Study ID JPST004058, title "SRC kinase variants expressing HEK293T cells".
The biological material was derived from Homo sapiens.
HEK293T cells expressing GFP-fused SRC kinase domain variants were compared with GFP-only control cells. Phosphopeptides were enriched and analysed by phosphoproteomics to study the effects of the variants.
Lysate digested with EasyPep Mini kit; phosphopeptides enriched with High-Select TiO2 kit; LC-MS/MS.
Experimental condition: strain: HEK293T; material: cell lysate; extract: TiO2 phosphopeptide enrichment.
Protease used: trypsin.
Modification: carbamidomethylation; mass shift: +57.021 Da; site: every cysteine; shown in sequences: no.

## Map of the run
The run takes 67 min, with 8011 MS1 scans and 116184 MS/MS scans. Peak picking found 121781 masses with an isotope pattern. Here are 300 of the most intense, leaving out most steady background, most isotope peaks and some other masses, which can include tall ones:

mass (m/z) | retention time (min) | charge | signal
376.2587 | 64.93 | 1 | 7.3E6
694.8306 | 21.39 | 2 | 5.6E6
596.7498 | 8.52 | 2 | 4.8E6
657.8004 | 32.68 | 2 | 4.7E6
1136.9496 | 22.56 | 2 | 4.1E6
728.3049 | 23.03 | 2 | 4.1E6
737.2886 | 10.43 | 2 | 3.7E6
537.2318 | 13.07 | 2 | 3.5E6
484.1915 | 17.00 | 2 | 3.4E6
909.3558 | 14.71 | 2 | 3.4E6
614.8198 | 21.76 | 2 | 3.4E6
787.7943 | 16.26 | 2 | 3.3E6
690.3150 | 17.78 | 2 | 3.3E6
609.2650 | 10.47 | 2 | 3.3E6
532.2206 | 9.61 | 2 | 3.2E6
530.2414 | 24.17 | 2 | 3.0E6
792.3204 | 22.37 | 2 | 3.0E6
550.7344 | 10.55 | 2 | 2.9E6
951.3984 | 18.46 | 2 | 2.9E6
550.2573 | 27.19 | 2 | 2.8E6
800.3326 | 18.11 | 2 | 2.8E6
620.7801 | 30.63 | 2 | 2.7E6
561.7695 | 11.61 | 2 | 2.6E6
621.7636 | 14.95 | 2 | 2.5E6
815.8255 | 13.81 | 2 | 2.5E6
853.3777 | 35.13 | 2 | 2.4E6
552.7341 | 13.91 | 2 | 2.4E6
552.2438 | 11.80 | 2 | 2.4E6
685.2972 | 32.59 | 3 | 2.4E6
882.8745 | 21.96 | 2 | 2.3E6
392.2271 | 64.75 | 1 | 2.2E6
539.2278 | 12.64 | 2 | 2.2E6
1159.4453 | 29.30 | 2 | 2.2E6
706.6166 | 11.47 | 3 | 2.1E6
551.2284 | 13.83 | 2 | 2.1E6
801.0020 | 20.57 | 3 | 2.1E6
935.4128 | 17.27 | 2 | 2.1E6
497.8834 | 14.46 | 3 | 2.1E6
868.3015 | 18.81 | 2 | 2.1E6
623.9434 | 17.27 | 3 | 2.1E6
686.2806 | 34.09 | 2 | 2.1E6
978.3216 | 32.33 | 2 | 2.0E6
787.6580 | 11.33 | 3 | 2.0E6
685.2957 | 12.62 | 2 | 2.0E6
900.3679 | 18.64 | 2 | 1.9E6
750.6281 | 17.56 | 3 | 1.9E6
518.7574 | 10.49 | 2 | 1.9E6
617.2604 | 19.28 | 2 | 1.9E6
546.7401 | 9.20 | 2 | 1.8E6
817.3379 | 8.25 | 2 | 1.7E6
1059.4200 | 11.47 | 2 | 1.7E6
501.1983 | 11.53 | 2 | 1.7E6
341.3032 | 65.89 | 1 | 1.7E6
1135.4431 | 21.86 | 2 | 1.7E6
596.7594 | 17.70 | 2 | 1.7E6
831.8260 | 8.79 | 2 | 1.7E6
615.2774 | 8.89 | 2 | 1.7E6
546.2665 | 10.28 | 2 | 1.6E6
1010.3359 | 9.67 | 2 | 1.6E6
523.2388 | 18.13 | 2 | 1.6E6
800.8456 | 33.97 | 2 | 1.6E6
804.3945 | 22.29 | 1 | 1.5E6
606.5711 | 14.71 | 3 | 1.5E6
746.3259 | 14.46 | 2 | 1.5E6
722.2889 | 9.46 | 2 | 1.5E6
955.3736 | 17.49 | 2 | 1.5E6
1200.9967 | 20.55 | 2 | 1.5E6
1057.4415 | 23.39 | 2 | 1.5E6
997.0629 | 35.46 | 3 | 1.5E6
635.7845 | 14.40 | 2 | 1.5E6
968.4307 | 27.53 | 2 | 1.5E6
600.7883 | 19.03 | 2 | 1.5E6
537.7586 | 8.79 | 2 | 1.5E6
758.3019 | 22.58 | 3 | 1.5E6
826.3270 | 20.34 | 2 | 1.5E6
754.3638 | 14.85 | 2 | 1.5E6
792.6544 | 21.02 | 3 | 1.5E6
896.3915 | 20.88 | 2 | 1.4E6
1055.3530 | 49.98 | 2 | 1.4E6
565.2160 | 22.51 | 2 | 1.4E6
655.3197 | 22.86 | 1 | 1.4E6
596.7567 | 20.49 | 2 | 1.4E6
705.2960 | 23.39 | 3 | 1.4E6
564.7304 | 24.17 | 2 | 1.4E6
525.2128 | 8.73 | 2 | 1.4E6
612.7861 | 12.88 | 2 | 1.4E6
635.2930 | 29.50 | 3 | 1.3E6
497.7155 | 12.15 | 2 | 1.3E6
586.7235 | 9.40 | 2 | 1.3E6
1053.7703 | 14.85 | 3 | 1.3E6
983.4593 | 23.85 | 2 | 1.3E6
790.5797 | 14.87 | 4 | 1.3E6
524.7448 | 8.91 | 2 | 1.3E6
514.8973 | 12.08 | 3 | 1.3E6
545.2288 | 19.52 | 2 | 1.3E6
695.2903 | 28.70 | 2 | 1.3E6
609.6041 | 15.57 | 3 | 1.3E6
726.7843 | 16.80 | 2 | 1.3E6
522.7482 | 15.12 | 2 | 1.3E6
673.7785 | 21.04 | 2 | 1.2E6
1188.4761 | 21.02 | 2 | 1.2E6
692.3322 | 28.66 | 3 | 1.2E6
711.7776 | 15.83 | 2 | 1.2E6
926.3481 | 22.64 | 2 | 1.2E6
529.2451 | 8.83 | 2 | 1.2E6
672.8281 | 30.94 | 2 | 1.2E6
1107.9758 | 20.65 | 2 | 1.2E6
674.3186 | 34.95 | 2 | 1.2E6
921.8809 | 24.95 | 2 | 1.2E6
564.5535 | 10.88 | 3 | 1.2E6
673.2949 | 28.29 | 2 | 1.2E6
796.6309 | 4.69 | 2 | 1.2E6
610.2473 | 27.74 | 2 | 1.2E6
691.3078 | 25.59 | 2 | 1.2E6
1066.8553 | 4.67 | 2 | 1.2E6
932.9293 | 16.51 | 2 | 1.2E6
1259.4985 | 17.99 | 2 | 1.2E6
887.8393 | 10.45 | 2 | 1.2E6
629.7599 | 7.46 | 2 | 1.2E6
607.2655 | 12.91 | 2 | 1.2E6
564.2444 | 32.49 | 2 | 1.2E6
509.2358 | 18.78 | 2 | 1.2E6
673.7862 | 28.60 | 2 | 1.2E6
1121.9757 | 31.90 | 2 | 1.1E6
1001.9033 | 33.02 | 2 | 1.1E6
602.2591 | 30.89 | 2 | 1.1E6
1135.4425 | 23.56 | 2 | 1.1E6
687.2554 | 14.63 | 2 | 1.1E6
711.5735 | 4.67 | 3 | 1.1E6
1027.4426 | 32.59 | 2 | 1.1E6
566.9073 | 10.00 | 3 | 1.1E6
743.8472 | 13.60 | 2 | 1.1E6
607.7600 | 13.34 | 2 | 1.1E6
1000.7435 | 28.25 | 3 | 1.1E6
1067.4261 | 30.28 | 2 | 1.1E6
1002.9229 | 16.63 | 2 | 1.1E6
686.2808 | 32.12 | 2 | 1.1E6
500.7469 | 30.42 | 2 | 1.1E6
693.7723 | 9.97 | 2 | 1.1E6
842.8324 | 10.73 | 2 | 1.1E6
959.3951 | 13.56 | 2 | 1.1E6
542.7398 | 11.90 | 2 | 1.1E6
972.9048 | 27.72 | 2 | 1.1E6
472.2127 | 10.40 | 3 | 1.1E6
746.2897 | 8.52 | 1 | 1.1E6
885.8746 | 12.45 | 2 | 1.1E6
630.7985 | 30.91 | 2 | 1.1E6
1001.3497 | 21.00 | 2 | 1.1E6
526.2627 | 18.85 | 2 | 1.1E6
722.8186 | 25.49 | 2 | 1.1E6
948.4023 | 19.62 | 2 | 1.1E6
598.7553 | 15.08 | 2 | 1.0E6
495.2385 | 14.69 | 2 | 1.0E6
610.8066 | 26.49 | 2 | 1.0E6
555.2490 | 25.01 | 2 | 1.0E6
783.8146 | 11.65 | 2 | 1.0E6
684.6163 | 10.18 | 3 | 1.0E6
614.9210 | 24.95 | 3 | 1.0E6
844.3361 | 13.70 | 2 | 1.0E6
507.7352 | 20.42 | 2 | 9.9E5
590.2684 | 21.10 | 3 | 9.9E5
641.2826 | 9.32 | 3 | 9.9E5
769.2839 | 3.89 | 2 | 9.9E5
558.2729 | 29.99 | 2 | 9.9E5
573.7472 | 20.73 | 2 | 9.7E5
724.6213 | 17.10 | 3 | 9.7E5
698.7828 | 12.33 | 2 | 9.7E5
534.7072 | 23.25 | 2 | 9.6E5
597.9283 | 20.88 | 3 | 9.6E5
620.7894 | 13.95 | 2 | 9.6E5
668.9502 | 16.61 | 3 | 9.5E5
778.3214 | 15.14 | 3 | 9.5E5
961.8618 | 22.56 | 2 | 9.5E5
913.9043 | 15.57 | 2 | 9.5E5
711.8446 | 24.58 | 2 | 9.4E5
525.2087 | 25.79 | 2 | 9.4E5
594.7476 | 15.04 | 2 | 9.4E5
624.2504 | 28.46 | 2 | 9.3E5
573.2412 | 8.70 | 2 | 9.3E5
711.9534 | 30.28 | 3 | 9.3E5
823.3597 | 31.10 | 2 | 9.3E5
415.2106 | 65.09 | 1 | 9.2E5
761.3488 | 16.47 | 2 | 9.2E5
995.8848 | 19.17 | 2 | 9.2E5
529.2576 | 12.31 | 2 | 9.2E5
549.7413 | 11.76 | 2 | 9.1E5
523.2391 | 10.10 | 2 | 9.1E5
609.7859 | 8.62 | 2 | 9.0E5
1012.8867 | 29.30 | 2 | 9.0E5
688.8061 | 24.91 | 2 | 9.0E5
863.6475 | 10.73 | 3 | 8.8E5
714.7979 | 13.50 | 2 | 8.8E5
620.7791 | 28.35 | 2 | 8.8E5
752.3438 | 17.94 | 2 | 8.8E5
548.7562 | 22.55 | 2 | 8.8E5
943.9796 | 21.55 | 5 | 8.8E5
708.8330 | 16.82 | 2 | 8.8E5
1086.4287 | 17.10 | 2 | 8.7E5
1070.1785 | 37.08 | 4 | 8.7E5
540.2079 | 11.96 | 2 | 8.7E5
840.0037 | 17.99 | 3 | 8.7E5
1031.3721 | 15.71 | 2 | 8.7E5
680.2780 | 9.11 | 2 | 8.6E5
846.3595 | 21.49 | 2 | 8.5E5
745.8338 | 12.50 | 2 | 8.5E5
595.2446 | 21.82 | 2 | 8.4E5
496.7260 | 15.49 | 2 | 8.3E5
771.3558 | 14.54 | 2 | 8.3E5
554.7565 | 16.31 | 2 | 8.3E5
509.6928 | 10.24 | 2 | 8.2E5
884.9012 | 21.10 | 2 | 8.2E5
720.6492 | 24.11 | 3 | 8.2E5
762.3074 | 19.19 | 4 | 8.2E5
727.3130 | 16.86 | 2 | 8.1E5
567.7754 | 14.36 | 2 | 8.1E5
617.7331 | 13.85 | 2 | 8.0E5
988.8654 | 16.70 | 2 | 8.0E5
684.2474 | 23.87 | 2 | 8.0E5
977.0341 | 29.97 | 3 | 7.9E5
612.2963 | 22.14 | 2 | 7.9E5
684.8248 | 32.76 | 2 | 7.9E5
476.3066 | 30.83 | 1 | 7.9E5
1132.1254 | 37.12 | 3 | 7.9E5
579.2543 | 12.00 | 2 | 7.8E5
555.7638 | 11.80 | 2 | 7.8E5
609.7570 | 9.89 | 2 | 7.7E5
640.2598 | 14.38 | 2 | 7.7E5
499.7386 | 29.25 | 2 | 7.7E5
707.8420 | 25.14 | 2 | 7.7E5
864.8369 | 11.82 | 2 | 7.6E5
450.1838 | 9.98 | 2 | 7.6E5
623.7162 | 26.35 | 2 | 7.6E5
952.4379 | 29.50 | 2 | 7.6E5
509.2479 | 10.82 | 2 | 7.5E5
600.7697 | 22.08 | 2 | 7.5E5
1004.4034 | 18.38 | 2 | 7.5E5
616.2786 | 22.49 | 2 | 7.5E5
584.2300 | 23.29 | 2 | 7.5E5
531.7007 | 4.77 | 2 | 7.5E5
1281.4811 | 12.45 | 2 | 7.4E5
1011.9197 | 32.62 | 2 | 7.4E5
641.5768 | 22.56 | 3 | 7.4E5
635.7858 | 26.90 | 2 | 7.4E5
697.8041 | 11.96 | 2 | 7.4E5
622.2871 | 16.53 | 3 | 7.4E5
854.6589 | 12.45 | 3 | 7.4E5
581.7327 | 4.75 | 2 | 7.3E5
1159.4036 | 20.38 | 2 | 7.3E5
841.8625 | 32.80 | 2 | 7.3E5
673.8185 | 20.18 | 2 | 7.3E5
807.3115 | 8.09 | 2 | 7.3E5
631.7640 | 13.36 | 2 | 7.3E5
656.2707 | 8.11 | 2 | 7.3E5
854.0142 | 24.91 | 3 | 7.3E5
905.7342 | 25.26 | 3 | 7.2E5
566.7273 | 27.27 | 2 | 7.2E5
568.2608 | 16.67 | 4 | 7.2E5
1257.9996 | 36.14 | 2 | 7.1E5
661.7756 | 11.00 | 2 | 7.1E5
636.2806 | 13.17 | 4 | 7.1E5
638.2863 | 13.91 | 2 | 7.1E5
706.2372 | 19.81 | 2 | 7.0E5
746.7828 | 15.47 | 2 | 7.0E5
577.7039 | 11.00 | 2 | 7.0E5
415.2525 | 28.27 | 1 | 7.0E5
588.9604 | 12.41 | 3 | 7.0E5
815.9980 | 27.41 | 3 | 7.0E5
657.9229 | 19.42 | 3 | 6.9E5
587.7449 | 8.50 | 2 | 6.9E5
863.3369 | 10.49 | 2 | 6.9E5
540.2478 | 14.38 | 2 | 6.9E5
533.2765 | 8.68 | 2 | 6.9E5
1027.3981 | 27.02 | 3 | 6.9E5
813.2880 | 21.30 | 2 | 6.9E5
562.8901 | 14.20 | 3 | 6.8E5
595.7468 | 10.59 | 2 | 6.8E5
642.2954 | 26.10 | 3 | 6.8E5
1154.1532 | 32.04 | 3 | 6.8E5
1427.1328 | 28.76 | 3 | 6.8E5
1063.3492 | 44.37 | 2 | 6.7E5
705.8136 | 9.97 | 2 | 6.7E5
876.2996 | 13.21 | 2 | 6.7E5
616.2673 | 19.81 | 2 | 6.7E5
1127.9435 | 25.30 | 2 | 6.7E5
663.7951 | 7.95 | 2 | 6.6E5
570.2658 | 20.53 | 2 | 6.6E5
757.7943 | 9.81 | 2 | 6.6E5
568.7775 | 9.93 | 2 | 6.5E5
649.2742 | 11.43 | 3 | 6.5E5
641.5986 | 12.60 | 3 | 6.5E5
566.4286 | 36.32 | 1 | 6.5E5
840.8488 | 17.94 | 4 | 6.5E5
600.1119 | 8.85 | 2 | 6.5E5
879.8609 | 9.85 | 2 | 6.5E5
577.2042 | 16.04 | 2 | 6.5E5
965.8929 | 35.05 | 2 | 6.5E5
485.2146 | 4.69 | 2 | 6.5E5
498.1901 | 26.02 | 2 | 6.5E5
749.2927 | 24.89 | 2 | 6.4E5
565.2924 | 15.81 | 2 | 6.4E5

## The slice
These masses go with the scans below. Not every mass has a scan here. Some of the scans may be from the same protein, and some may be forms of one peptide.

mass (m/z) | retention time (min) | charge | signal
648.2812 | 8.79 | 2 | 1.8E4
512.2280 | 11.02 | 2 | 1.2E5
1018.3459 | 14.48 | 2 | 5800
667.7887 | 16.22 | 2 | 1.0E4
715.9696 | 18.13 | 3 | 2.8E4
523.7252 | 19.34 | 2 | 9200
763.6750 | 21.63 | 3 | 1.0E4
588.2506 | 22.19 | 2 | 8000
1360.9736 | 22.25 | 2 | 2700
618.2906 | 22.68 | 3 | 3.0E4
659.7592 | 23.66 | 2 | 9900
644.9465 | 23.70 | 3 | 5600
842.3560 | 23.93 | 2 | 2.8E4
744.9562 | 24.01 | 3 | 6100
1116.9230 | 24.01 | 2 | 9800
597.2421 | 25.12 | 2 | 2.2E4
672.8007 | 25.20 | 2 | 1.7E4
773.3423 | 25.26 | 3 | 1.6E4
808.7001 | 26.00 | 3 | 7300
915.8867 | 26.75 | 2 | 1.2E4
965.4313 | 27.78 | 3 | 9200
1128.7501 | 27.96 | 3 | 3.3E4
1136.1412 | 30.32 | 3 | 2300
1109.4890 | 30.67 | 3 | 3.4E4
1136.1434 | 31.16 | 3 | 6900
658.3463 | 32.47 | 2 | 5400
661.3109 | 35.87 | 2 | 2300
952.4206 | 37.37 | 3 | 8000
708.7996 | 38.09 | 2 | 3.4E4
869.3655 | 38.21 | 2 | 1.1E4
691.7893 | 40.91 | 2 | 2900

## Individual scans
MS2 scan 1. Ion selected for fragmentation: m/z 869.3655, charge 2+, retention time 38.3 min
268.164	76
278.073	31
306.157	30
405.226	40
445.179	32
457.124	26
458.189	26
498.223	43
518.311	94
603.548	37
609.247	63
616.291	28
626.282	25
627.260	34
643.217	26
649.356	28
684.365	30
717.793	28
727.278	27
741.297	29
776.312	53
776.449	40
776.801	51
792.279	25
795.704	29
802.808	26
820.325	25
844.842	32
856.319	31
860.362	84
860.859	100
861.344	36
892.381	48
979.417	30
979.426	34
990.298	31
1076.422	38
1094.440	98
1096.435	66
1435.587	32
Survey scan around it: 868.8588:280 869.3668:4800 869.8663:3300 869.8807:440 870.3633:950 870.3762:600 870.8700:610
Marked peaks:
306.157	y2
405.226	y3
518.311	y4
649.356	y5
892.381	y6
979.417	y7
1094.440	y8
776.312	y12++
1076.422	y8-H2O
268.164	b3-H2O
498.223	b5-NH3
626.282	b6-H2O
627.260	b6-NH3
741.297	b7-H2O
860.362	precursor-H2O++
860.859	precursor-NH3++
458.189	int VDNE
First choice: VSVDNEDSY[Phospho]MLVMR (0.95)
From: Phosphatidylinositol 5-phosphate 4-kinase type-2 gamma (PIP4K2C, Q8TBX8)

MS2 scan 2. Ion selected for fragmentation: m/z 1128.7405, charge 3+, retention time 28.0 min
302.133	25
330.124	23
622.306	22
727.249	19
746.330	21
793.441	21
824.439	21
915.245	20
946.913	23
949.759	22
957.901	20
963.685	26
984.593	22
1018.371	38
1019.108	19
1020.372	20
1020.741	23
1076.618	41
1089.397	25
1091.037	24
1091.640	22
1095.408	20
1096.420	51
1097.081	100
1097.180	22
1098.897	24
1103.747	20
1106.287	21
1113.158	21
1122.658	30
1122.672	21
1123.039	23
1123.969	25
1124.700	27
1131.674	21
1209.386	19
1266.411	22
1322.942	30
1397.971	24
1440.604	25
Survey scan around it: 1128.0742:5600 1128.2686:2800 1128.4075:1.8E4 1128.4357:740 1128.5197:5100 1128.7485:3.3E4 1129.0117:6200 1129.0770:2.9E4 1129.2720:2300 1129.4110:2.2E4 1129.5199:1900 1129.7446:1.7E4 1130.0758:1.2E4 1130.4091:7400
Marked peaks:
1020.372	y12
1089.397	y13-H3PO4
First choice: GGSGGSHGGGSGFGGESGGSYGGGEEAS[Phospho]GSGGGYGGGS[Phospho]GK at M+1 (0.10); GGSGGSHGGGSGFGGESGGSYGGGEEASGSGGGY[Phospho]GGGS[Phospho]GK at M+1 (0.05); GGSGGSHGGGSGFGGESGGSYGGGEEASGS[Phospho]GGGYGGGS[Phospho]GK at M+1 (0.05); GGS[Phospho]GGSHGGGSGFGGESGGSYGGGEEASGSGGGYGGGS[Phospho]GK at M+1 (0.05); anything else (0.75)
From: Keratin, type I cytoskeletal 9 (KRT9, P35527) (or a close relative), if the peptide is right

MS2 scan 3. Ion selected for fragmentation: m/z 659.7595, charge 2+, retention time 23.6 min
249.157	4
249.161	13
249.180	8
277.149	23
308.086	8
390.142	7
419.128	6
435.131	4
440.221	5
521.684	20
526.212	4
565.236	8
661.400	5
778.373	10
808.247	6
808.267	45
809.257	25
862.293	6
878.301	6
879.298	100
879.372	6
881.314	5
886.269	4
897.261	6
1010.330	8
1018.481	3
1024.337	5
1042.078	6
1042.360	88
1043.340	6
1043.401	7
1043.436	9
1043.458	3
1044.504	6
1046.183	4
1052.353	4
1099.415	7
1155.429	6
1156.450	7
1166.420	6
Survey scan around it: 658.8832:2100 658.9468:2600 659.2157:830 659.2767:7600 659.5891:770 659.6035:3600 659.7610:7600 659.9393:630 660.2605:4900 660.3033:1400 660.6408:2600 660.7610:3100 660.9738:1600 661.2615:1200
Marked peaks:
565.236	y4
808.267	y5
879.298	y6
1042.360	y7
521.684	y7++
1155.429	y8
277.149	b2
440.221	b3
1043.340	b7
1024.337	y7-H2O
249.161	a2
First choice: YLYAY[Phospho]ECEK (0.99)
From: AT-rich interactive domain-containing protein 3B (ARID3B, Q8IVW6)

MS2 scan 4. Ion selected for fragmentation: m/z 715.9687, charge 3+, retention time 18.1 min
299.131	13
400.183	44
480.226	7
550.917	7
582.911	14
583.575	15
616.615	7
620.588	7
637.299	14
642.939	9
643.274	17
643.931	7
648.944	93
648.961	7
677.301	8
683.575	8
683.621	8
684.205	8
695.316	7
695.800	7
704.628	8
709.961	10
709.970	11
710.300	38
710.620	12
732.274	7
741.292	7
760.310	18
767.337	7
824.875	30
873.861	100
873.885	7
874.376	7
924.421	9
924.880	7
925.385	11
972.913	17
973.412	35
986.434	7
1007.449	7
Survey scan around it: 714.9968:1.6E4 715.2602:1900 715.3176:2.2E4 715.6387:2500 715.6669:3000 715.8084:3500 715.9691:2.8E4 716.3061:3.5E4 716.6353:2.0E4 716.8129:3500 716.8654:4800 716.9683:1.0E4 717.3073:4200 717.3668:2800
Marked peaks:
873.861	y15++
972.913	y17++
648.944	y17+++
299.131	b3
400.183	b4
1007.449	y9-NH3
824.875	y15-H3PO4++
709.961	precursor-H2O+++
710.300	precursor-NH3+++
677.301	int PGEHQQ
973.412	y17++ isotope
First choice: SNPTPMEPTS[Phospho]PGEHQQNSK (0.35); SNPTPMEPTSPGEHQQNS[Phospho]K (0.20); anything else (0.45)
From: Protein FAM193A (FAM193A, P78312), if the peptide is right

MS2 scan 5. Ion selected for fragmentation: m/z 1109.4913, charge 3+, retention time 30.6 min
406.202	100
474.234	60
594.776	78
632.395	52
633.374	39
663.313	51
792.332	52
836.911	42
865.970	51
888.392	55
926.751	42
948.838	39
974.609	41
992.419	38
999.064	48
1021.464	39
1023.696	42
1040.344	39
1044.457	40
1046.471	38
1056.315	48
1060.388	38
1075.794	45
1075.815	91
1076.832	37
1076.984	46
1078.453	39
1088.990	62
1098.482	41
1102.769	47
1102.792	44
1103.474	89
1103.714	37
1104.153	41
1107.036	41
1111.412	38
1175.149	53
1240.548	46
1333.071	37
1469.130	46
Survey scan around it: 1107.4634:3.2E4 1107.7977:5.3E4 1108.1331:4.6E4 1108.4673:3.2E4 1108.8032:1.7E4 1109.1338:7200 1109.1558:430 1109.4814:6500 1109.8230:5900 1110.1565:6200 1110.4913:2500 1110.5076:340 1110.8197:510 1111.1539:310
Marked peaks:
406.202	y4
663.313	y6
1021.464	y9
1088.990	b22++
474.234	b5-H2O
1076.832	precursor-H3PO4+++
1103.474	precursor-H2O+++
First choice: AAFTTPDHAPLS[Phospho]PQSSVASSGSEQTEEQGSSR (0.20); AAFTT[Phospho]PDHAPLSPQSSVASSGSEQTEEQGSSR (0.10); AAFTTPDHAPLSPQSSVAS[Phospho]SGSEQTEEQGSSR (0.10); AAFTTPDHAPLSPQSSVASS[Phospho]GSEQTEEQGSSR (0.05); anything else (0.55)
From: Protein Smaug homolog 2 (SAMD4B, Q5PRF9), if the peptide is right

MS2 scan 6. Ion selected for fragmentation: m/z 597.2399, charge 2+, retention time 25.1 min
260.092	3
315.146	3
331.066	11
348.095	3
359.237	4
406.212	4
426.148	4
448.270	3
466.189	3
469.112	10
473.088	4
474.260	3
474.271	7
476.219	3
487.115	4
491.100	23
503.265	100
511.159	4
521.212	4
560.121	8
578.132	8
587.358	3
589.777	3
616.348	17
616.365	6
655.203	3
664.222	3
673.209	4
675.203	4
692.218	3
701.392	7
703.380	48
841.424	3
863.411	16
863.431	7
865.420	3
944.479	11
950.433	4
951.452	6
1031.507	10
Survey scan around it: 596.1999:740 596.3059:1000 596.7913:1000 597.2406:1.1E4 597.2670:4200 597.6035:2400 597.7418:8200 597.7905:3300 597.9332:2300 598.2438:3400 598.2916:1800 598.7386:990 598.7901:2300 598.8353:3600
Marked peaks:
406.212	y3
503.265	y4
616.348	y5
703.380	y6
863.411	y7
331.066	b2
491.100	b3
578.132	b4
473.088	b3-H2O
560.121	b4-H2O
673.209	b5-H2O
First choice: Y[Phospho]SCSLPCVK (0.99)
From: Box C/D snoRNA protein 1 (ZNHIT6, Q9NWK9)

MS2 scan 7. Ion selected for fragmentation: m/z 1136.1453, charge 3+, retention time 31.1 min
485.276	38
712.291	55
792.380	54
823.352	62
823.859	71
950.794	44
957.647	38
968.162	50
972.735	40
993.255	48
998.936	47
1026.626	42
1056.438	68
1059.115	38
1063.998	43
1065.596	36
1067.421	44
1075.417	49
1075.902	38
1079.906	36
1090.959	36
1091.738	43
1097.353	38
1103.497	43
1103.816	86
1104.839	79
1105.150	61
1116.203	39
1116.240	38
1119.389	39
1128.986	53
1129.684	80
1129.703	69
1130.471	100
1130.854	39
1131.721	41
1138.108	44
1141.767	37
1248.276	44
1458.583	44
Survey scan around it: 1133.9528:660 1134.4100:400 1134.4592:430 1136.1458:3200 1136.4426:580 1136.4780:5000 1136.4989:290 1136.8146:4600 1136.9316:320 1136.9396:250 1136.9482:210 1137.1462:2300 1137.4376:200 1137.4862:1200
Marked peaks: no ion series assigned
First choice: MSAAPLVGYSSSGSEDESEDGMRTRPGDGS[Phospho]HR at M+1 (0.40); anything else (0.60)

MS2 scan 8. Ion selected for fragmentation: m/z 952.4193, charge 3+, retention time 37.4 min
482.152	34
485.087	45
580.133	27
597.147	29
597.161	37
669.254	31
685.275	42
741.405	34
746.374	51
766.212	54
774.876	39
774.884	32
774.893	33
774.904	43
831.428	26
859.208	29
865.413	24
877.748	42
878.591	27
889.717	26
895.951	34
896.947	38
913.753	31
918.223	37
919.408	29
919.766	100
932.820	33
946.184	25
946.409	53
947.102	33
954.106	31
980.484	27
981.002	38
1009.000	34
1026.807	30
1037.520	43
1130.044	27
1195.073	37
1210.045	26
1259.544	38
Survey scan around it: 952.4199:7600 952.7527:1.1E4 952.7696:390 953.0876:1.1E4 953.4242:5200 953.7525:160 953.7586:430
Marked peaks:
746.374	y14++
774.884	y15++
831.428	y16++
895.951	y17++
1130.044	y22++
597.161	b5
580.133	b5-NH3
766.212	b6-NH3
919.766	precursor-H3PO4+++
First choice: QGS[Phospho]DEWGGPAELGPGEAGPGWQDKPPR (0.60); anything else (0.40)
From: Protein Smaug homolog 2 (SAMD4B, Q5PRF9), if the peptide is right

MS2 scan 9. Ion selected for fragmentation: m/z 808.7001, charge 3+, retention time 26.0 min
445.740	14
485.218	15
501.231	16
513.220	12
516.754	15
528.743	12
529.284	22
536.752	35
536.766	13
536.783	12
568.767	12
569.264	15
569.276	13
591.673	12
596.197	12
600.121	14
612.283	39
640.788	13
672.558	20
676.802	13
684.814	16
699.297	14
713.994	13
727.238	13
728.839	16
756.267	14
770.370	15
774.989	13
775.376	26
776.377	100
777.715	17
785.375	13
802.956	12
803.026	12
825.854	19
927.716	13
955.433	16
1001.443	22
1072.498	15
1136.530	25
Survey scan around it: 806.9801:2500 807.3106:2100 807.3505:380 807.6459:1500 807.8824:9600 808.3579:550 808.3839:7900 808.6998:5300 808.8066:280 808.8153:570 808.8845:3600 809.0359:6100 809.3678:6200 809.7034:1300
Marked peaks:
1136.530	y10
568.767	y10++
612.283	y11++
676.802	y12++
1001.443	b9
501.231	b9++
1072.498	b10
536.752	b10++
728.839	b14++
785.375	b15++
776.377	b15-H2O++
803.026	precursor-NH3+++
569.264	y10++ isotope
First choice: ELEREESGAAESPALVT[Phospho]PDSEK (0.75); ELEREESGAAESPALVTPDS[Phospho]EK (0.10); anything else (0.15)
From: Protein KTI12 homolog (KTI12, Q96EK9)

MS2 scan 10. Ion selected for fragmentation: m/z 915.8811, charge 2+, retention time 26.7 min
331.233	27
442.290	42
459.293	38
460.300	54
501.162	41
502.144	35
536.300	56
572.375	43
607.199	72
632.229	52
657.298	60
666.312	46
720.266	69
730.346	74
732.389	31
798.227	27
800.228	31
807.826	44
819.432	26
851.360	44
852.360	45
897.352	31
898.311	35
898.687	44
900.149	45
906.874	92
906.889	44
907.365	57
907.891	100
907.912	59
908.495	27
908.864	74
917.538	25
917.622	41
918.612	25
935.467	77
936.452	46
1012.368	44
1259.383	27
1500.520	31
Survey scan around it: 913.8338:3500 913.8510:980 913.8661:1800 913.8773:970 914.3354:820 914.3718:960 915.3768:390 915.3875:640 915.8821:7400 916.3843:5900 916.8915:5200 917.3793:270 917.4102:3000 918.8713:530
Marked peaks:
331.233	y3
459.293	y4
572.375	y5
819.432	y7
851.360	y13++
798.227	b5
1259.383	b9
1500.520	b11
657.298	y11-NH3++
906.874	precursor-H2O++
907.365	precursor-NH3++
First choice: EY[Phospho]QCHVDSCLQLAK (0.90)
From: BRCA1-A complex subunit RAP80 (UIMC1, Q96RL1)

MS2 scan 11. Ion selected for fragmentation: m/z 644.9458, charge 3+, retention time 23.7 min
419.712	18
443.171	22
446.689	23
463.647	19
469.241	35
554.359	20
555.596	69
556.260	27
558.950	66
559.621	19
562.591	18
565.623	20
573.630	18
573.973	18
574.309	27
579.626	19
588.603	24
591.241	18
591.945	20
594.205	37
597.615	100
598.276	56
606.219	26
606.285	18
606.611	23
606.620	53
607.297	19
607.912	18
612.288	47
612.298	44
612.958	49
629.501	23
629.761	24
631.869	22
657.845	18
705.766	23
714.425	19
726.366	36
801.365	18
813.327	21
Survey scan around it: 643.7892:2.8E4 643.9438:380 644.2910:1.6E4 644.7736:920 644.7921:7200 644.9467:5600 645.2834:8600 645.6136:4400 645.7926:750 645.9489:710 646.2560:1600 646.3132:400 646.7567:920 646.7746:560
Marked peaks:
419.712	y7++
555.596	y15+++
612.288	precursor-H3PO4+++
First choice: TS[Phospho]PSS[Phospho]PAPLPHQEATPR (0.15); TS[Phospho]PSSPAPLPHQEAT[Phospho]PR (0.10); TSPSS[Phospho]PAPLPHQEAT[Phospho]PR (0.10); TSPS[Phospho]S[Phospho]PAPLPHQEATPR (0.05); anything else (0.60)
From: Anion exchange protein 2 (SLC4A2, P04920), if the peptide is right

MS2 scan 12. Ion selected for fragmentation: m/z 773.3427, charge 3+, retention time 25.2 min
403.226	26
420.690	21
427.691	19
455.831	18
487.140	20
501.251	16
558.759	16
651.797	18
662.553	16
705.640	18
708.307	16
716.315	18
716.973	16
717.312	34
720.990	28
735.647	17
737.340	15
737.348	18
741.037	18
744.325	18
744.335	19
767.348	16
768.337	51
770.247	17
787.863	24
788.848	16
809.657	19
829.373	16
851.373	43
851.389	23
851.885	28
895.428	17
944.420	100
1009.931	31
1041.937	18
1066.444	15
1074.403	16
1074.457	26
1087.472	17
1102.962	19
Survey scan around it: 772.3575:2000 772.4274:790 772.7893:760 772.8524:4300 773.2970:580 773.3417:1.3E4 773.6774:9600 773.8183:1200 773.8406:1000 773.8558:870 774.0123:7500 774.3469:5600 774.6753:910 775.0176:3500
Marked peaks:
744.335	y5
737.340	y12++
851.373	y14++
944.420	y15++
1009.931	y16++
1074.457	y17++
1102.962	y18++
735.647	y18+++
787.863	b14++
427.691	y6-H2O++
767.348	precursor-H2O+++
First choice: LGEMWNNTAADDKQPY[Phospho]EKK (0.90)
From: High mobility group protein B1 (HMGB1, P09429)

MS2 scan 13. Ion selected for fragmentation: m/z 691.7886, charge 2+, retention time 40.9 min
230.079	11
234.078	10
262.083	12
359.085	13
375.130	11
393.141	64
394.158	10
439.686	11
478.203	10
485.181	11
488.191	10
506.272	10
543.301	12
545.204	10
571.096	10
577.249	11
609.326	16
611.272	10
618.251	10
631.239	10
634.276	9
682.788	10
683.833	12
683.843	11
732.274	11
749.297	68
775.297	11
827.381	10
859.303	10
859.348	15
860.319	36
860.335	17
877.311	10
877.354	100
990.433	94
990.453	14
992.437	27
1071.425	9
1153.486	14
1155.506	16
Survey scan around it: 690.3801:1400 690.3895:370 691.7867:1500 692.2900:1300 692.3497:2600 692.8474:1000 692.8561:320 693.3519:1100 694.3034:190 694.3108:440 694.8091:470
Marked peaks:
506.272	y4
749.297	y5
877.354	y6
990.433	y7
1153.486	y8
577.249	y8++
230.079	b2
393.141	b3
634.276	b5
877.311	b6
732.274	y5-NH3
859.348	y6-H2O
860.319	y6-NH3
375.130	b3-H2O
859.303	b6-H2O
682.788	precursor-H2O++
485.181	int LQY[Phospho]
First choice: NDYLQY[Phospho]LDMK (0.99)
From: Little elongation complex subunit 2 (ICE2, Q659A1)

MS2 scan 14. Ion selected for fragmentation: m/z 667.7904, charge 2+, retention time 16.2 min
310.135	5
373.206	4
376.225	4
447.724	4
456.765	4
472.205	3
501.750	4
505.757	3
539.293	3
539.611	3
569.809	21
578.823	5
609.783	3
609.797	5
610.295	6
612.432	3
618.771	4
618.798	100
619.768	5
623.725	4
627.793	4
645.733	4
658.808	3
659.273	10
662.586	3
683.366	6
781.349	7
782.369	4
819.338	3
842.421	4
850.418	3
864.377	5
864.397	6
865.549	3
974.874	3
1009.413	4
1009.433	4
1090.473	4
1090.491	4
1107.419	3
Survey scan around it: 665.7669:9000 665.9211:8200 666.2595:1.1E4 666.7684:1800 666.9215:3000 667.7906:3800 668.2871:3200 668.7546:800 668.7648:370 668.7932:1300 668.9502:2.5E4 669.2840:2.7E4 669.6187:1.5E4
Marked peaks:
373.206	y3
1107.419	y9
781.349	b7
842.421	y8-H3PO4
1009.433	y9-H3PO4
683.366	b7-H3PO4
864.377	b8-H3PO4
1090.473	b10-H3PO4
618.798	precursor-H3PO4++
659.273	precursor-NH3++
First choice: KVS[Phospho]GTLDT[Phospho]PEK (0.95); KVSGT[Phospho]LDT[Phospho]PEK (0.05)
From: MKI67 FHA domain-interacting nucleolar phosphoprotein (NIFK, Q9BYG3)

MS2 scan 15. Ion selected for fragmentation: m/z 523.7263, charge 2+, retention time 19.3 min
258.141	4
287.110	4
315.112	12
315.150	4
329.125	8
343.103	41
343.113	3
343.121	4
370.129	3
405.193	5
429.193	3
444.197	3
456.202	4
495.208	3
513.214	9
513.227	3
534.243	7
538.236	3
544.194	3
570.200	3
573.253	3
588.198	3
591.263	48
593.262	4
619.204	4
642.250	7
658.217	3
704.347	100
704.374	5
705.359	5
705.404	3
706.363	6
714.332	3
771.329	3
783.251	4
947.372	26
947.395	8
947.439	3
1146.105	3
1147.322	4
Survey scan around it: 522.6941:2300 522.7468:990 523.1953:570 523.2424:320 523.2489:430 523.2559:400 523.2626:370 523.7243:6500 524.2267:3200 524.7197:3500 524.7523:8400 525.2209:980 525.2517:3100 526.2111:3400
Marked peaks:
405.193	y3
534.243	y4
591.263	y5
704.347	y6
947.372	y7
343.103	b2
513.214	b4
642.250	b5
258.141	y2-H2O
573.253	y5-H2O
495.208	b4-H2O
315.112	a2
First choice: VY[Phospho]IGEEEK (0.99)
From: Phosphatidylinositol 5-phosphate 4-kinase type-2 gamma (PIP4K2C, Q8TBX8)

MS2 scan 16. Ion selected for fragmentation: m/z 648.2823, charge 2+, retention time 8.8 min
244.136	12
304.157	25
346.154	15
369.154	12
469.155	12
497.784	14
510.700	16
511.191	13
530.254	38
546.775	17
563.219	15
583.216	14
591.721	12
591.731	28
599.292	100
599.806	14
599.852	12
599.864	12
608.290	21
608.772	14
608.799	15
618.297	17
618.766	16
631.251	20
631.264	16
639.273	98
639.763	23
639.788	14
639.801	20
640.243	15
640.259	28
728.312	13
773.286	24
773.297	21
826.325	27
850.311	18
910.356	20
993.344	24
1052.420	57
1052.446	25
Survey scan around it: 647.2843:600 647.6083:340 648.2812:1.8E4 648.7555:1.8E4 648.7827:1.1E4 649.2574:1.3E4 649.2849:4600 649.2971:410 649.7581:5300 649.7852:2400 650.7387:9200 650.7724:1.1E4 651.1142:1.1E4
Marked peaks:
826.325	y6
1052.420	y8
244.136	b2
599.292	precursor-H3PO4++
639.273	precursor-H2O++
639.763	precursor-NH3++
First choice: SRPEPSY[Phospho]HSR (0.45); SRPEPSYHS[Phospho]R (0.10); SRPEPS[Phospho]YHSR (0.05); anything else (0.40)
From: Protein Smaug homolog 2 (SAMD4B, Q5PRF9), if the peptide is right

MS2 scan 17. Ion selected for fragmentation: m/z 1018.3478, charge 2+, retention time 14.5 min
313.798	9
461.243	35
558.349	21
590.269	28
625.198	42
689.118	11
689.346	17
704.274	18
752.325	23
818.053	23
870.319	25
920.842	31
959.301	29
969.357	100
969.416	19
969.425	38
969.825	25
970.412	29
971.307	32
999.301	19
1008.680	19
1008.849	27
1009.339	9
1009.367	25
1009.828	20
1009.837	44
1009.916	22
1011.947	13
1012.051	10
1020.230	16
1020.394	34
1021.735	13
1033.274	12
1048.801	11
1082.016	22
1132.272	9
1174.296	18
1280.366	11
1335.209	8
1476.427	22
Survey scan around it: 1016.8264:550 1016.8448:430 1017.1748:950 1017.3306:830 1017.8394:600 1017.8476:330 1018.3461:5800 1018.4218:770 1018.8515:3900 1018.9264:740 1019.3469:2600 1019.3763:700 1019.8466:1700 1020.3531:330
Marked peaks: no ion series assigned
First choice: none found

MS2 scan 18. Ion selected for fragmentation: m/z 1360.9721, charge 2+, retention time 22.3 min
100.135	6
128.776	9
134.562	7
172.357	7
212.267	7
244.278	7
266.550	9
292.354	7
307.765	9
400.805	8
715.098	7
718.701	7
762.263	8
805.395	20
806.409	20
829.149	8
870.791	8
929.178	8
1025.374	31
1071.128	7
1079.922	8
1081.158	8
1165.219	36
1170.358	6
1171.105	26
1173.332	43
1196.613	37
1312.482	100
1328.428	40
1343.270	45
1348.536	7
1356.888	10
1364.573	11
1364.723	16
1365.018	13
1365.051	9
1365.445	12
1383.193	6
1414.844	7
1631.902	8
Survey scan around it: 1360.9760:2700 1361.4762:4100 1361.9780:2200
Marked peaks: no ion series assigned
First choice: unknown

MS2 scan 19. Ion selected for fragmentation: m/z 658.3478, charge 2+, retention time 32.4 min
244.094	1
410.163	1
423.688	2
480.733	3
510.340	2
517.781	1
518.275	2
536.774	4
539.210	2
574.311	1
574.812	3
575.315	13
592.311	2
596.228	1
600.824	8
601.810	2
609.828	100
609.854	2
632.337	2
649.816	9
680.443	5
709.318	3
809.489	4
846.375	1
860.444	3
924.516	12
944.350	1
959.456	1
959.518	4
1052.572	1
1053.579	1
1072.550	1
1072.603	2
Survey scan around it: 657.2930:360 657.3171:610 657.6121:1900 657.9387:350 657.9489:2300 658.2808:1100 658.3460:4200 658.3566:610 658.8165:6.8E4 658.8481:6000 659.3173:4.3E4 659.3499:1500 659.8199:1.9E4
Marked peaks:
632.337	y6
860.444	y8
959.518	y9
1072.603	y10
244.094	b2
First choice: DQIVDLTVGNNK (0.90)
From: Keratin, type I cytoskeletal 9 (KRT9, P35527) (or a close relative)

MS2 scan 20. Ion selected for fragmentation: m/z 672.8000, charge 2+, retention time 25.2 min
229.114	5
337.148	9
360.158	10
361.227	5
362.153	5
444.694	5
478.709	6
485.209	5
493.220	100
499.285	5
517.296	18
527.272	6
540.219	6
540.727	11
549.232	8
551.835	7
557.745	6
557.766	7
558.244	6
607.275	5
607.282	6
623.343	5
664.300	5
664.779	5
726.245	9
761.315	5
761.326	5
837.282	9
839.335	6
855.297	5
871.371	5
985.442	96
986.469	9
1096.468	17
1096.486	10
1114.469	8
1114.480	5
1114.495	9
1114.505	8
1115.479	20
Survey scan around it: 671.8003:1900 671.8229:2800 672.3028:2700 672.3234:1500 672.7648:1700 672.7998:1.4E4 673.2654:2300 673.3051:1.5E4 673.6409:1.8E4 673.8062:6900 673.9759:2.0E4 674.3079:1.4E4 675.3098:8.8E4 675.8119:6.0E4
Marked peaks:
517.296	y4
444.694	y6++
985.442	y7
493.220	y7++
1114.480	y8
557.745	y8++
607.282	y9++
360.158	b3
499.285	y4-H2O
871.371	y6-NH3
1096.468	y8-H2O
549.232	y8-NH3++
726.245	int PQY[Phospho]QE
839.335	int PQY[Phospho]QEL
558.244	y8++ isotope
First choice: MVEPQY[Phospho]QELK (0.99)
From: Pirin (PIR, O00625)

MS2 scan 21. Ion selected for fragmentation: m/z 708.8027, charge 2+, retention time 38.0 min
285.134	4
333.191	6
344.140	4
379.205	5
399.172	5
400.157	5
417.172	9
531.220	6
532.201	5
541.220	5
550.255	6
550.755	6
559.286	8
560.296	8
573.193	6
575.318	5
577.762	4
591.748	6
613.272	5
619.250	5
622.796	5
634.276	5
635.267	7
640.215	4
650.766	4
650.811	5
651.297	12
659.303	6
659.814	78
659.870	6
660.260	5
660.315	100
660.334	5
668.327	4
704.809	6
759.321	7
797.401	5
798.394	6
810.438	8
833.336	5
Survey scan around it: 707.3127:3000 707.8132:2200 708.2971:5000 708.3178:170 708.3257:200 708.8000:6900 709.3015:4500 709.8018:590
Marked peaks:
659.814	precursor-H3PO4++
660.315	precursor-H3PO4++ isotope
First choice: S[Phospho]FHFDPLSSGSR (0.30); SFHFDPLSSGS[Phospho]R (0.10); SFHFDPLSS[Phospho]GSR (0.10); SFHFDPLS[Phospho]SGSR (0.10); anything else (0.40)
From: Palmitoyltransferase ZDHHC5 (ZDHHC5, Q9C0B5), if the peptide is right

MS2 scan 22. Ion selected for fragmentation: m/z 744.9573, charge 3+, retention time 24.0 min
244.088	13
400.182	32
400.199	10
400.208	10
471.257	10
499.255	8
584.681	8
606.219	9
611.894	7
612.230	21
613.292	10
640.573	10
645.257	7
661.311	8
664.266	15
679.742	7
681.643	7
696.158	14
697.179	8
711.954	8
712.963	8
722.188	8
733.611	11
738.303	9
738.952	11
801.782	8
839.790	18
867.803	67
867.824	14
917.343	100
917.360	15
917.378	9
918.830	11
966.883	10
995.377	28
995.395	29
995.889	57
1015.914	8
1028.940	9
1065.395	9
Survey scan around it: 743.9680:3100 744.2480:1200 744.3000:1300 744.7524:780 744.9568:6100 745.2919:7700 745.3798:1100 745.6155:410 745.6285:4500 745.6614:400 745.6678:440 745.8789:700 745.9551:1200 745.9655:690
Marked peaks:
867.803	y13++
917.343	y14++
966.883	y15++
995.377	y16++
244.088	b2
400.182	b4
499.255	b5
613.292	b7
679.742	y9-H2O++
801.782	y11-H2O++
471.257	a5
738.952	precursor-H2O+++
First choice: NEGVVGGEDY[Phospho]EEVDRY[Phospho]SR (0.85); anything else (0.15)
From: E3 ubiquitin-protein ligase ZNF598 (ZNF598, Q86UK7)

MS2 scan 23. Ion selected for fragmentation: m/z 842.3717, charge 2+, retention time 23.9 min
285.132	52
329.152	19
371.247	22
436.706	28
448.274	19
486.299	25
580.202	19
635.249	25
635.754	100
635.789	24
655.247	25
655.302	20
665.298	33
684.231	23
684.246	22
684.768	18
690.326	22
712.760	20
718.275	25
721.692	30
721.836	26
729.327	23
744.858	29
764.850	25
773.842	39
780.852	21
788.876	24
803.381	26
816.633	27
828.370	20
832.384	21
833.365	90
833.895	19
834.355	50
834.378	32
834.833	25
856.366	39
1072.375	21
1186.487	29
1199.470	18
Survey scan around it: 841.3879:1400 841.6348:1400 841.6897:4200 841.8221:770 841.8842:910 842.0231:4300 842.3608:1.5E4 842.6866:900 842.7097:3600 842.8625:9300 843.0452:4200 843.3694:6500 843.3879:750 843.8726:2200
Marked peaks:
371.247	y3
856.366	y6
1186.487	y9
773.842	y12++
285.132	b2
828.370	b7
1199.470	b9
764.850	y12-H2O++
833.365	precursor-H2O++
First choice: HFNVNTDY[Phospho]QNPVR (0.99)
From: Tudor domain-containing protein 3 (TDRD3, Q9H7E2)

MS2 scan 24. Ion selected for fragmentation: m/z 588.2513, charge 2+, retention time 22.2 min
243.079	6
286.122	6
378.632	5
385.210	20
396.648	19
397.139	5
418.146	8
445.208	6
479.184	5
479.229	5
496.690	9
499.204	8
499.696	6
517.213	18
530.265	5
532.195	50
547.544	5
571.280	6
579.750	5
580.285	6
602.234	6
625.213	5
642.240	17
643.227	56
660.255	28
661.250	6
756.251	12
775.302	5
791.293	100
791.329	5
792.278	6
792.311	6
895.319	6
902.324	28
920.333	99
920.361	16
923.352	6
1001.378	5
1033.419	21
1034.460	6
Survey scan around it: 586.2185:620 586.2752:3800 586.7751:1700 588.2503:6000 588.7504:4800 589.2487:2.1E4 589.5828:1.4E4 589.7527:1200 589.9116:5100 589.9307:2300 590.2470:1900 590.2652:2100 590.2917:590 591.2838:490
Marked peaks:
418.146	y2
532.195	y3
660.255	y4
791.293	y5
920.333	y6
1033.419	y7
517.213	y7++
385.210	b4
1001.378	b8
642.240	y4-H2O
643.227	y4-NH3
902.324	y6-H2O
First choice: AALEMQNY[Phospho]R (0.99)
From: Protein Smaug homolog 2 (SAMD4B, Q5PRF9)

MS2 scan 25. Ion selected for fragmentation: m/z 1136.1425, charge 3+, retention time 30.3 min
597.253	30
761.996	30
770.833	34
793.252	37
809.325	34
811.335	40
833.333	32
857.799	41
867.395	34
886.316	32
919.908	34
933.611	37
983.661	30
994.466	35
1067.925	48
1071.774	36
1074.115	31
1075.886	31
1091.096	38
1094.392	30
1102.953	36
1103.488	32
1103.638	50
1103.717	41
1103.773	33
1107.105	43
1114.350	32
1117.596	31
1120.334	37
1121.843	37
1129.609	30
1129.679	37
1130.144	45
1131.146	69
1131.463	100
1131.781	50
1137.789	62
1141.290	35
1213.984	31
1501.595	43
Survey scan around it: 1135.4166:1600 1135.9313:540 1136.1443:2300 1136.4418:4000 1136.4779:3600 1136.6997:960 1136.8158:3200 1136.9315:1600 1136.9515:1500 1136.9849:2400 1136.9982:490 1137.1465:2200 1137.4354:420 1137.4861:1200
Marked peaks: no ion series assigned
First choice: not identified

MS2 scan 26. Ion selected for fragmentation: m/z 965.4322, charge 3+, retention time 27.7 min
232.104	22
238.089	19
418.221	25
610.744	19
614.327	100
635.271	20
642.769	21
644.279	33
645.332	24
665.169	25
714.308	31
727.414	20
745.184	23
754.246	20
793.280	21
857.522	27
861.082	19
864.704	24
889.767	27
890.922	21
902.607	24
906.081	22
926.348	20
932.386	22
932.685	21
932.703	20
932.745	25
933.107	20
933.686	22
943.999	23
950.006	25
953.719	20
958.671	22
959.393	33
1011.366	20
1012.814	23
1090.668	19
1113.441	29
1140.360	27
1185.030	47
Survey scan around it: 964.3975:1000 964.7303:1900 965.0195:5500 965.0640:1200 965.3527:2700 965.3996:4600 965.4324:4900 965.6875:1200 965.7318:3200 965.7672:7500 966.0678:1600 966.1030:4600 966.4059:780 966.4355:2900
Marked peaks:
1185.030	y21++
First choice: SEHTAPPPEEPTDKS[Phospho]PEAEDPLGVER (0.55); anything else (0.45)
From: Zinc finger protein 512B (ZNF512B, Q96KM6), if the peptide is right

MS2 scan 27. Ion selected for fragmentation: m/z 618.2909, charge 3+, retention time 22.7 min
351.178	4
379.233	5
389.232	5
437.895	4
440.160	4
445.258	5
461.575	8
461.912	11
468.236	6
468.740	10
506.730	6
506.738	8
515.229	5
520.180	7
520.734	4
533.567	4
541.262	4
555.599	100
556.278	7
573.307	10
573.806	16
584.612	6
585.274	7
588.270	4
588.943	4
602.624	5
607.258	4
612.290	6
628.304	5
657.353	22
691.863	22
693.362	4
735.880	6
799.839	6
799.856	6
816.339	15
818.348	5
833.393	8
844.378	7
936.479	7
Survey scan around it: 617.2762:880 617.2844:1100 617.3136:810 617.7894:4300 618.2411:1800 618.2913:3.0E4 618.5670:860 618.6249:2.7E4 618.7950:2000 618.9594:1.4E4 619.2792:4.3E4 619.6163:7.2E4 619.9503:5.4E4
Marked peaks:
573.307	y5
351.178	y6++
468.236	y8++
657.353	y12++
555.599	y15+++
584.612	y16+++
556.278	y5-NH3
691.863	y13-H3PO4++
612.290	precursor-H2O+++
First choice: TSPSS[Phospho]PAPLPHQEATPR (0.80); TS[Phospho]PSSPAPLPHQEATPR (0.05); anything else (0.15)
From: Anion exchange protein 2 (SLC4A2, P04920)

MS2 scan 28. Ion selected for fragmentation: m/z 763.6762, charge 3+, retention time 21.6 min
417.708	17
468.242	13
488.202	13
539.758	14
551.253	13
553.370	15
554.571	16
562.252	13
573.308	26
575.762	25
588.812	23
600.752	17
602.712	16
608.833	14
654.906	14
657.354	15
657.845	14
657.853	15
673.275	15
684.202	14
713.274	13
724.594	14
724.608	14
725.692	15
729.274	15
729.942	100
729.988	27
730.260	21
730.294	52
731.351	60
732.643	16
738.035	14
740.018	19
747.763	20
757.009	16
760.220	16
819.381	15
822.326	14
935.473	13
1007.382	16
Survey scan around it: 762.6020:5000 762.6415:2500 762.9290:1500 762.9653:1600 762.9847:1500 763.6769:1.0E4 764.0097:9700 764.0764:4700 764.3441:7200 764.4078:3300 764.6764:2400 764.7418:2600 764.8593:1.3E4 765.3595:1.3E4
Marked peaks:
573.308	y5
935.473	y8
468.242	y8++
608.833	y11++
657.354	y12++
488.202	b9-H3PO4++
657.853	y12++ isotope
First choice: AERTS[Phospho]PSS[Phospho]PAPLPHQEATPR (0.30); AERTSPS[Phospho]S[Phospho]PAPLPHQEATPR (0.10); AERTS[Phospho]PS[Phospho]SPAPLPHQEATPR (0.10); anything else (0.50)
From: Anion exchange protein 2 (SLC4A2, P04920), if the peptide is right

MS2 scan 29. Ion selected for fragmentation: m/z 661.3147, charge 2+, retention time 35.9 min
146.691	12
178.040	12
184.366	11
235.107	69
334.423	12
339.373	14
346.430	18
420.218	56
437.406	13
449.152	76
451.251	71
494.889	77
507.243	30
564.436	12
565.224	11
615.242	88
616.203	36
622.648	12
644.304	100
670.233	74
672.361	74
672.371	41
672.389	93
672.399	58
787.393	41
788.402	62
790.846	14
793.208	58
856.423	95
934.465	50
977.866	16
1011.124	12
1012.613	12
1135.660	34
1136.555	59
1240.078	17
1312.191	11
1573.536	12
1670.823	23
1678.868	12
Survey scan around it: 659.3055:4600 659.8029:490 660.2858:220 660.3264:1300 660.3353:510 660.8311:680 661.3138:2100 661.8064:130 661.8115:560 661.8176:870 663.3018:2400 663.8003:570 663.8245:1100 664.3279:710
Marked peaks:
672.371	y6
787.393	y7
934.465	y8
First choice: WSNFDPTGLER (0.85); anything else (0.15)
From: ATPase family AAA domain-containing protein 3A (ATAD3A, Q9NVI7) (or a close relative)

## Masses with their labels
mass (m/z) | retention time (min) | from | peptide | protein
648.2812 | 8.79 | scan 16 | SRPEPSY[Phospho]HSR (only a guess) | SAMD4B, if the peptide is right
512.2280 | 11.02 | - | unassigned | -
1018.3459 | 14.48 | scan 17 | unassigned | -
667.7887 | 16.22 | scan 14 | KVS[Phospho]GTLDT[Phospho]PEK (site uncertain) | NIFK
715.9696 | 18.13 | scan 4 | SNPTPMEPTS[Phospho]PGEHQQNSK (only a guess) | FAM193A, if the peptide is right
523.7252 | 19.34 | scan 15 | VY[Phospho]IGEEEK | PIP4K2C
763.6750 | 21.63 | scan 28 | AERTS[Phospho]PSS[Phospho]PAPLPHQEATPR (only a guess) | SLC4A2, if the peptide is right
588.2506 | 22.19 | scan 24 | AALEMQNY[Phospho]R | SAMD4B
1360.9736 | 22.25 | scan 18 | unassigned | -
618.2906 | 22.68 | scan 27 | TSPSS[Phospho]PAPLPHQEATPR (site uncertain) | SLC4A2
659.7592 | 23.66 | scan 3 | YLYAY[Phospho]ECEK | ARID3B
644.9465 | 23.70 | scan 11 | TS[Phospho]PSS[Phospho]PAPLPHQEATPR (only a guess) | SLC4A2, if the peptide is right
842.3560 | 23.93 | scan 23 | HFNVNTDY[Phospho]QNPVR | TDRD3
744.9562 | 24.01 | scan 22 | NEGVVGGEDY[Phospho]EEVDRY[Phospho]SR | ZNF598
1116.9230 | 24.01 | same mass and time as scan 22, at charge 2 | NEGVVGGEDY[Phospho]EEVDRY[Phospho]SR | ZNF598
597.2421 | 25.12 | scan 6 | Y[Phospho]SCSLPCVK | ZNHIT6
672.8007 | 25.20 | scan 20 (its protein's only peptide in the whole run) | MVEPQY[Phospho]QELK | PIR (rests on one peptide)
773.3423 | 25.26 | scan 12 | LGEMWNNTAADDKQPY[Phospho]EKK | HMGB1
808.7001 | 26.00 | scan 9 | ELEREESGAAESPALVT[Phospho]PDSEK (site uncertain) | KTI12
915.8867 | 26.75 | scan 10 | EY[Phospho]QCHVDSCLQLAK | UIMC1
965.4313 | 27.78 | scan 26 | SEHTAPPPEEPTDKS[Phospho]PEAEDPLGVER (uncertain) | ZNF512B, if the peptide is right
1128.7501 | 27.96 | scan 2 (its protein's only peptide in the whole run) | GGSGGSHGGGSGFGGESGGSYGGGEEAS[Phospho]GSGGGYGGGS[Phospho]GK at M+1 (only a guess) | KRT9 (or a close relative), if the peptide is right (rests on one peptide)
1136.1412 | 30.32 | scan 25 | unassigned | -
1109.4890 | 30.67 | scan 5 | AAFTTPDHAPLS[Phospho]PQSSVASSGSEQTEEQGSSR (only a guess) | SAMD4B, if the peptide is right
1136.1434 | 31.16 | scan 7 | MSAAPLVGYSSSGSEDESEDGMRTRPGDGS[Phospho]HR at M+1 (only a guess) | -
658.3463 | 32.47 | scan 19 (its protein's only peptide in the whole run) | DQIVDLTVGNNK | KRT9 (or a close relative) (rests on one peptide)
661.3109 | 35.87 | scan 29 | WSNFDPTGLER | ATAD3A (or a close relative)
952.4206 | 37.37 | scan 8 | QGS[Phospho]DEWGGPAELGPGEAGPGWQDKPPR (uncertain) | SAMD4B, if the peptide is right
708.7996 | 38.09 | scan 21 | S[Phospho]FHFDPLSSGSR (only a guess) | ZDHHC5, if the peptide is right
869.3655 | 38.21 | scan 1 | VSVDNEDSY[Phospho]MLVMR | PIP4K2C
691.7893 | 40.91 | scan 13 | NDYLQY[Phospho]LDMK | ICE2

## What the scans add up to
- Scans 1 and 15: 2 peptides of Phosphatidylinositol 5-phosphate 4-kinase type-2 gamma (PIP4K2C, Q8TBX8). These scans cover residues 191-204 and 252-259 of its 421 residues.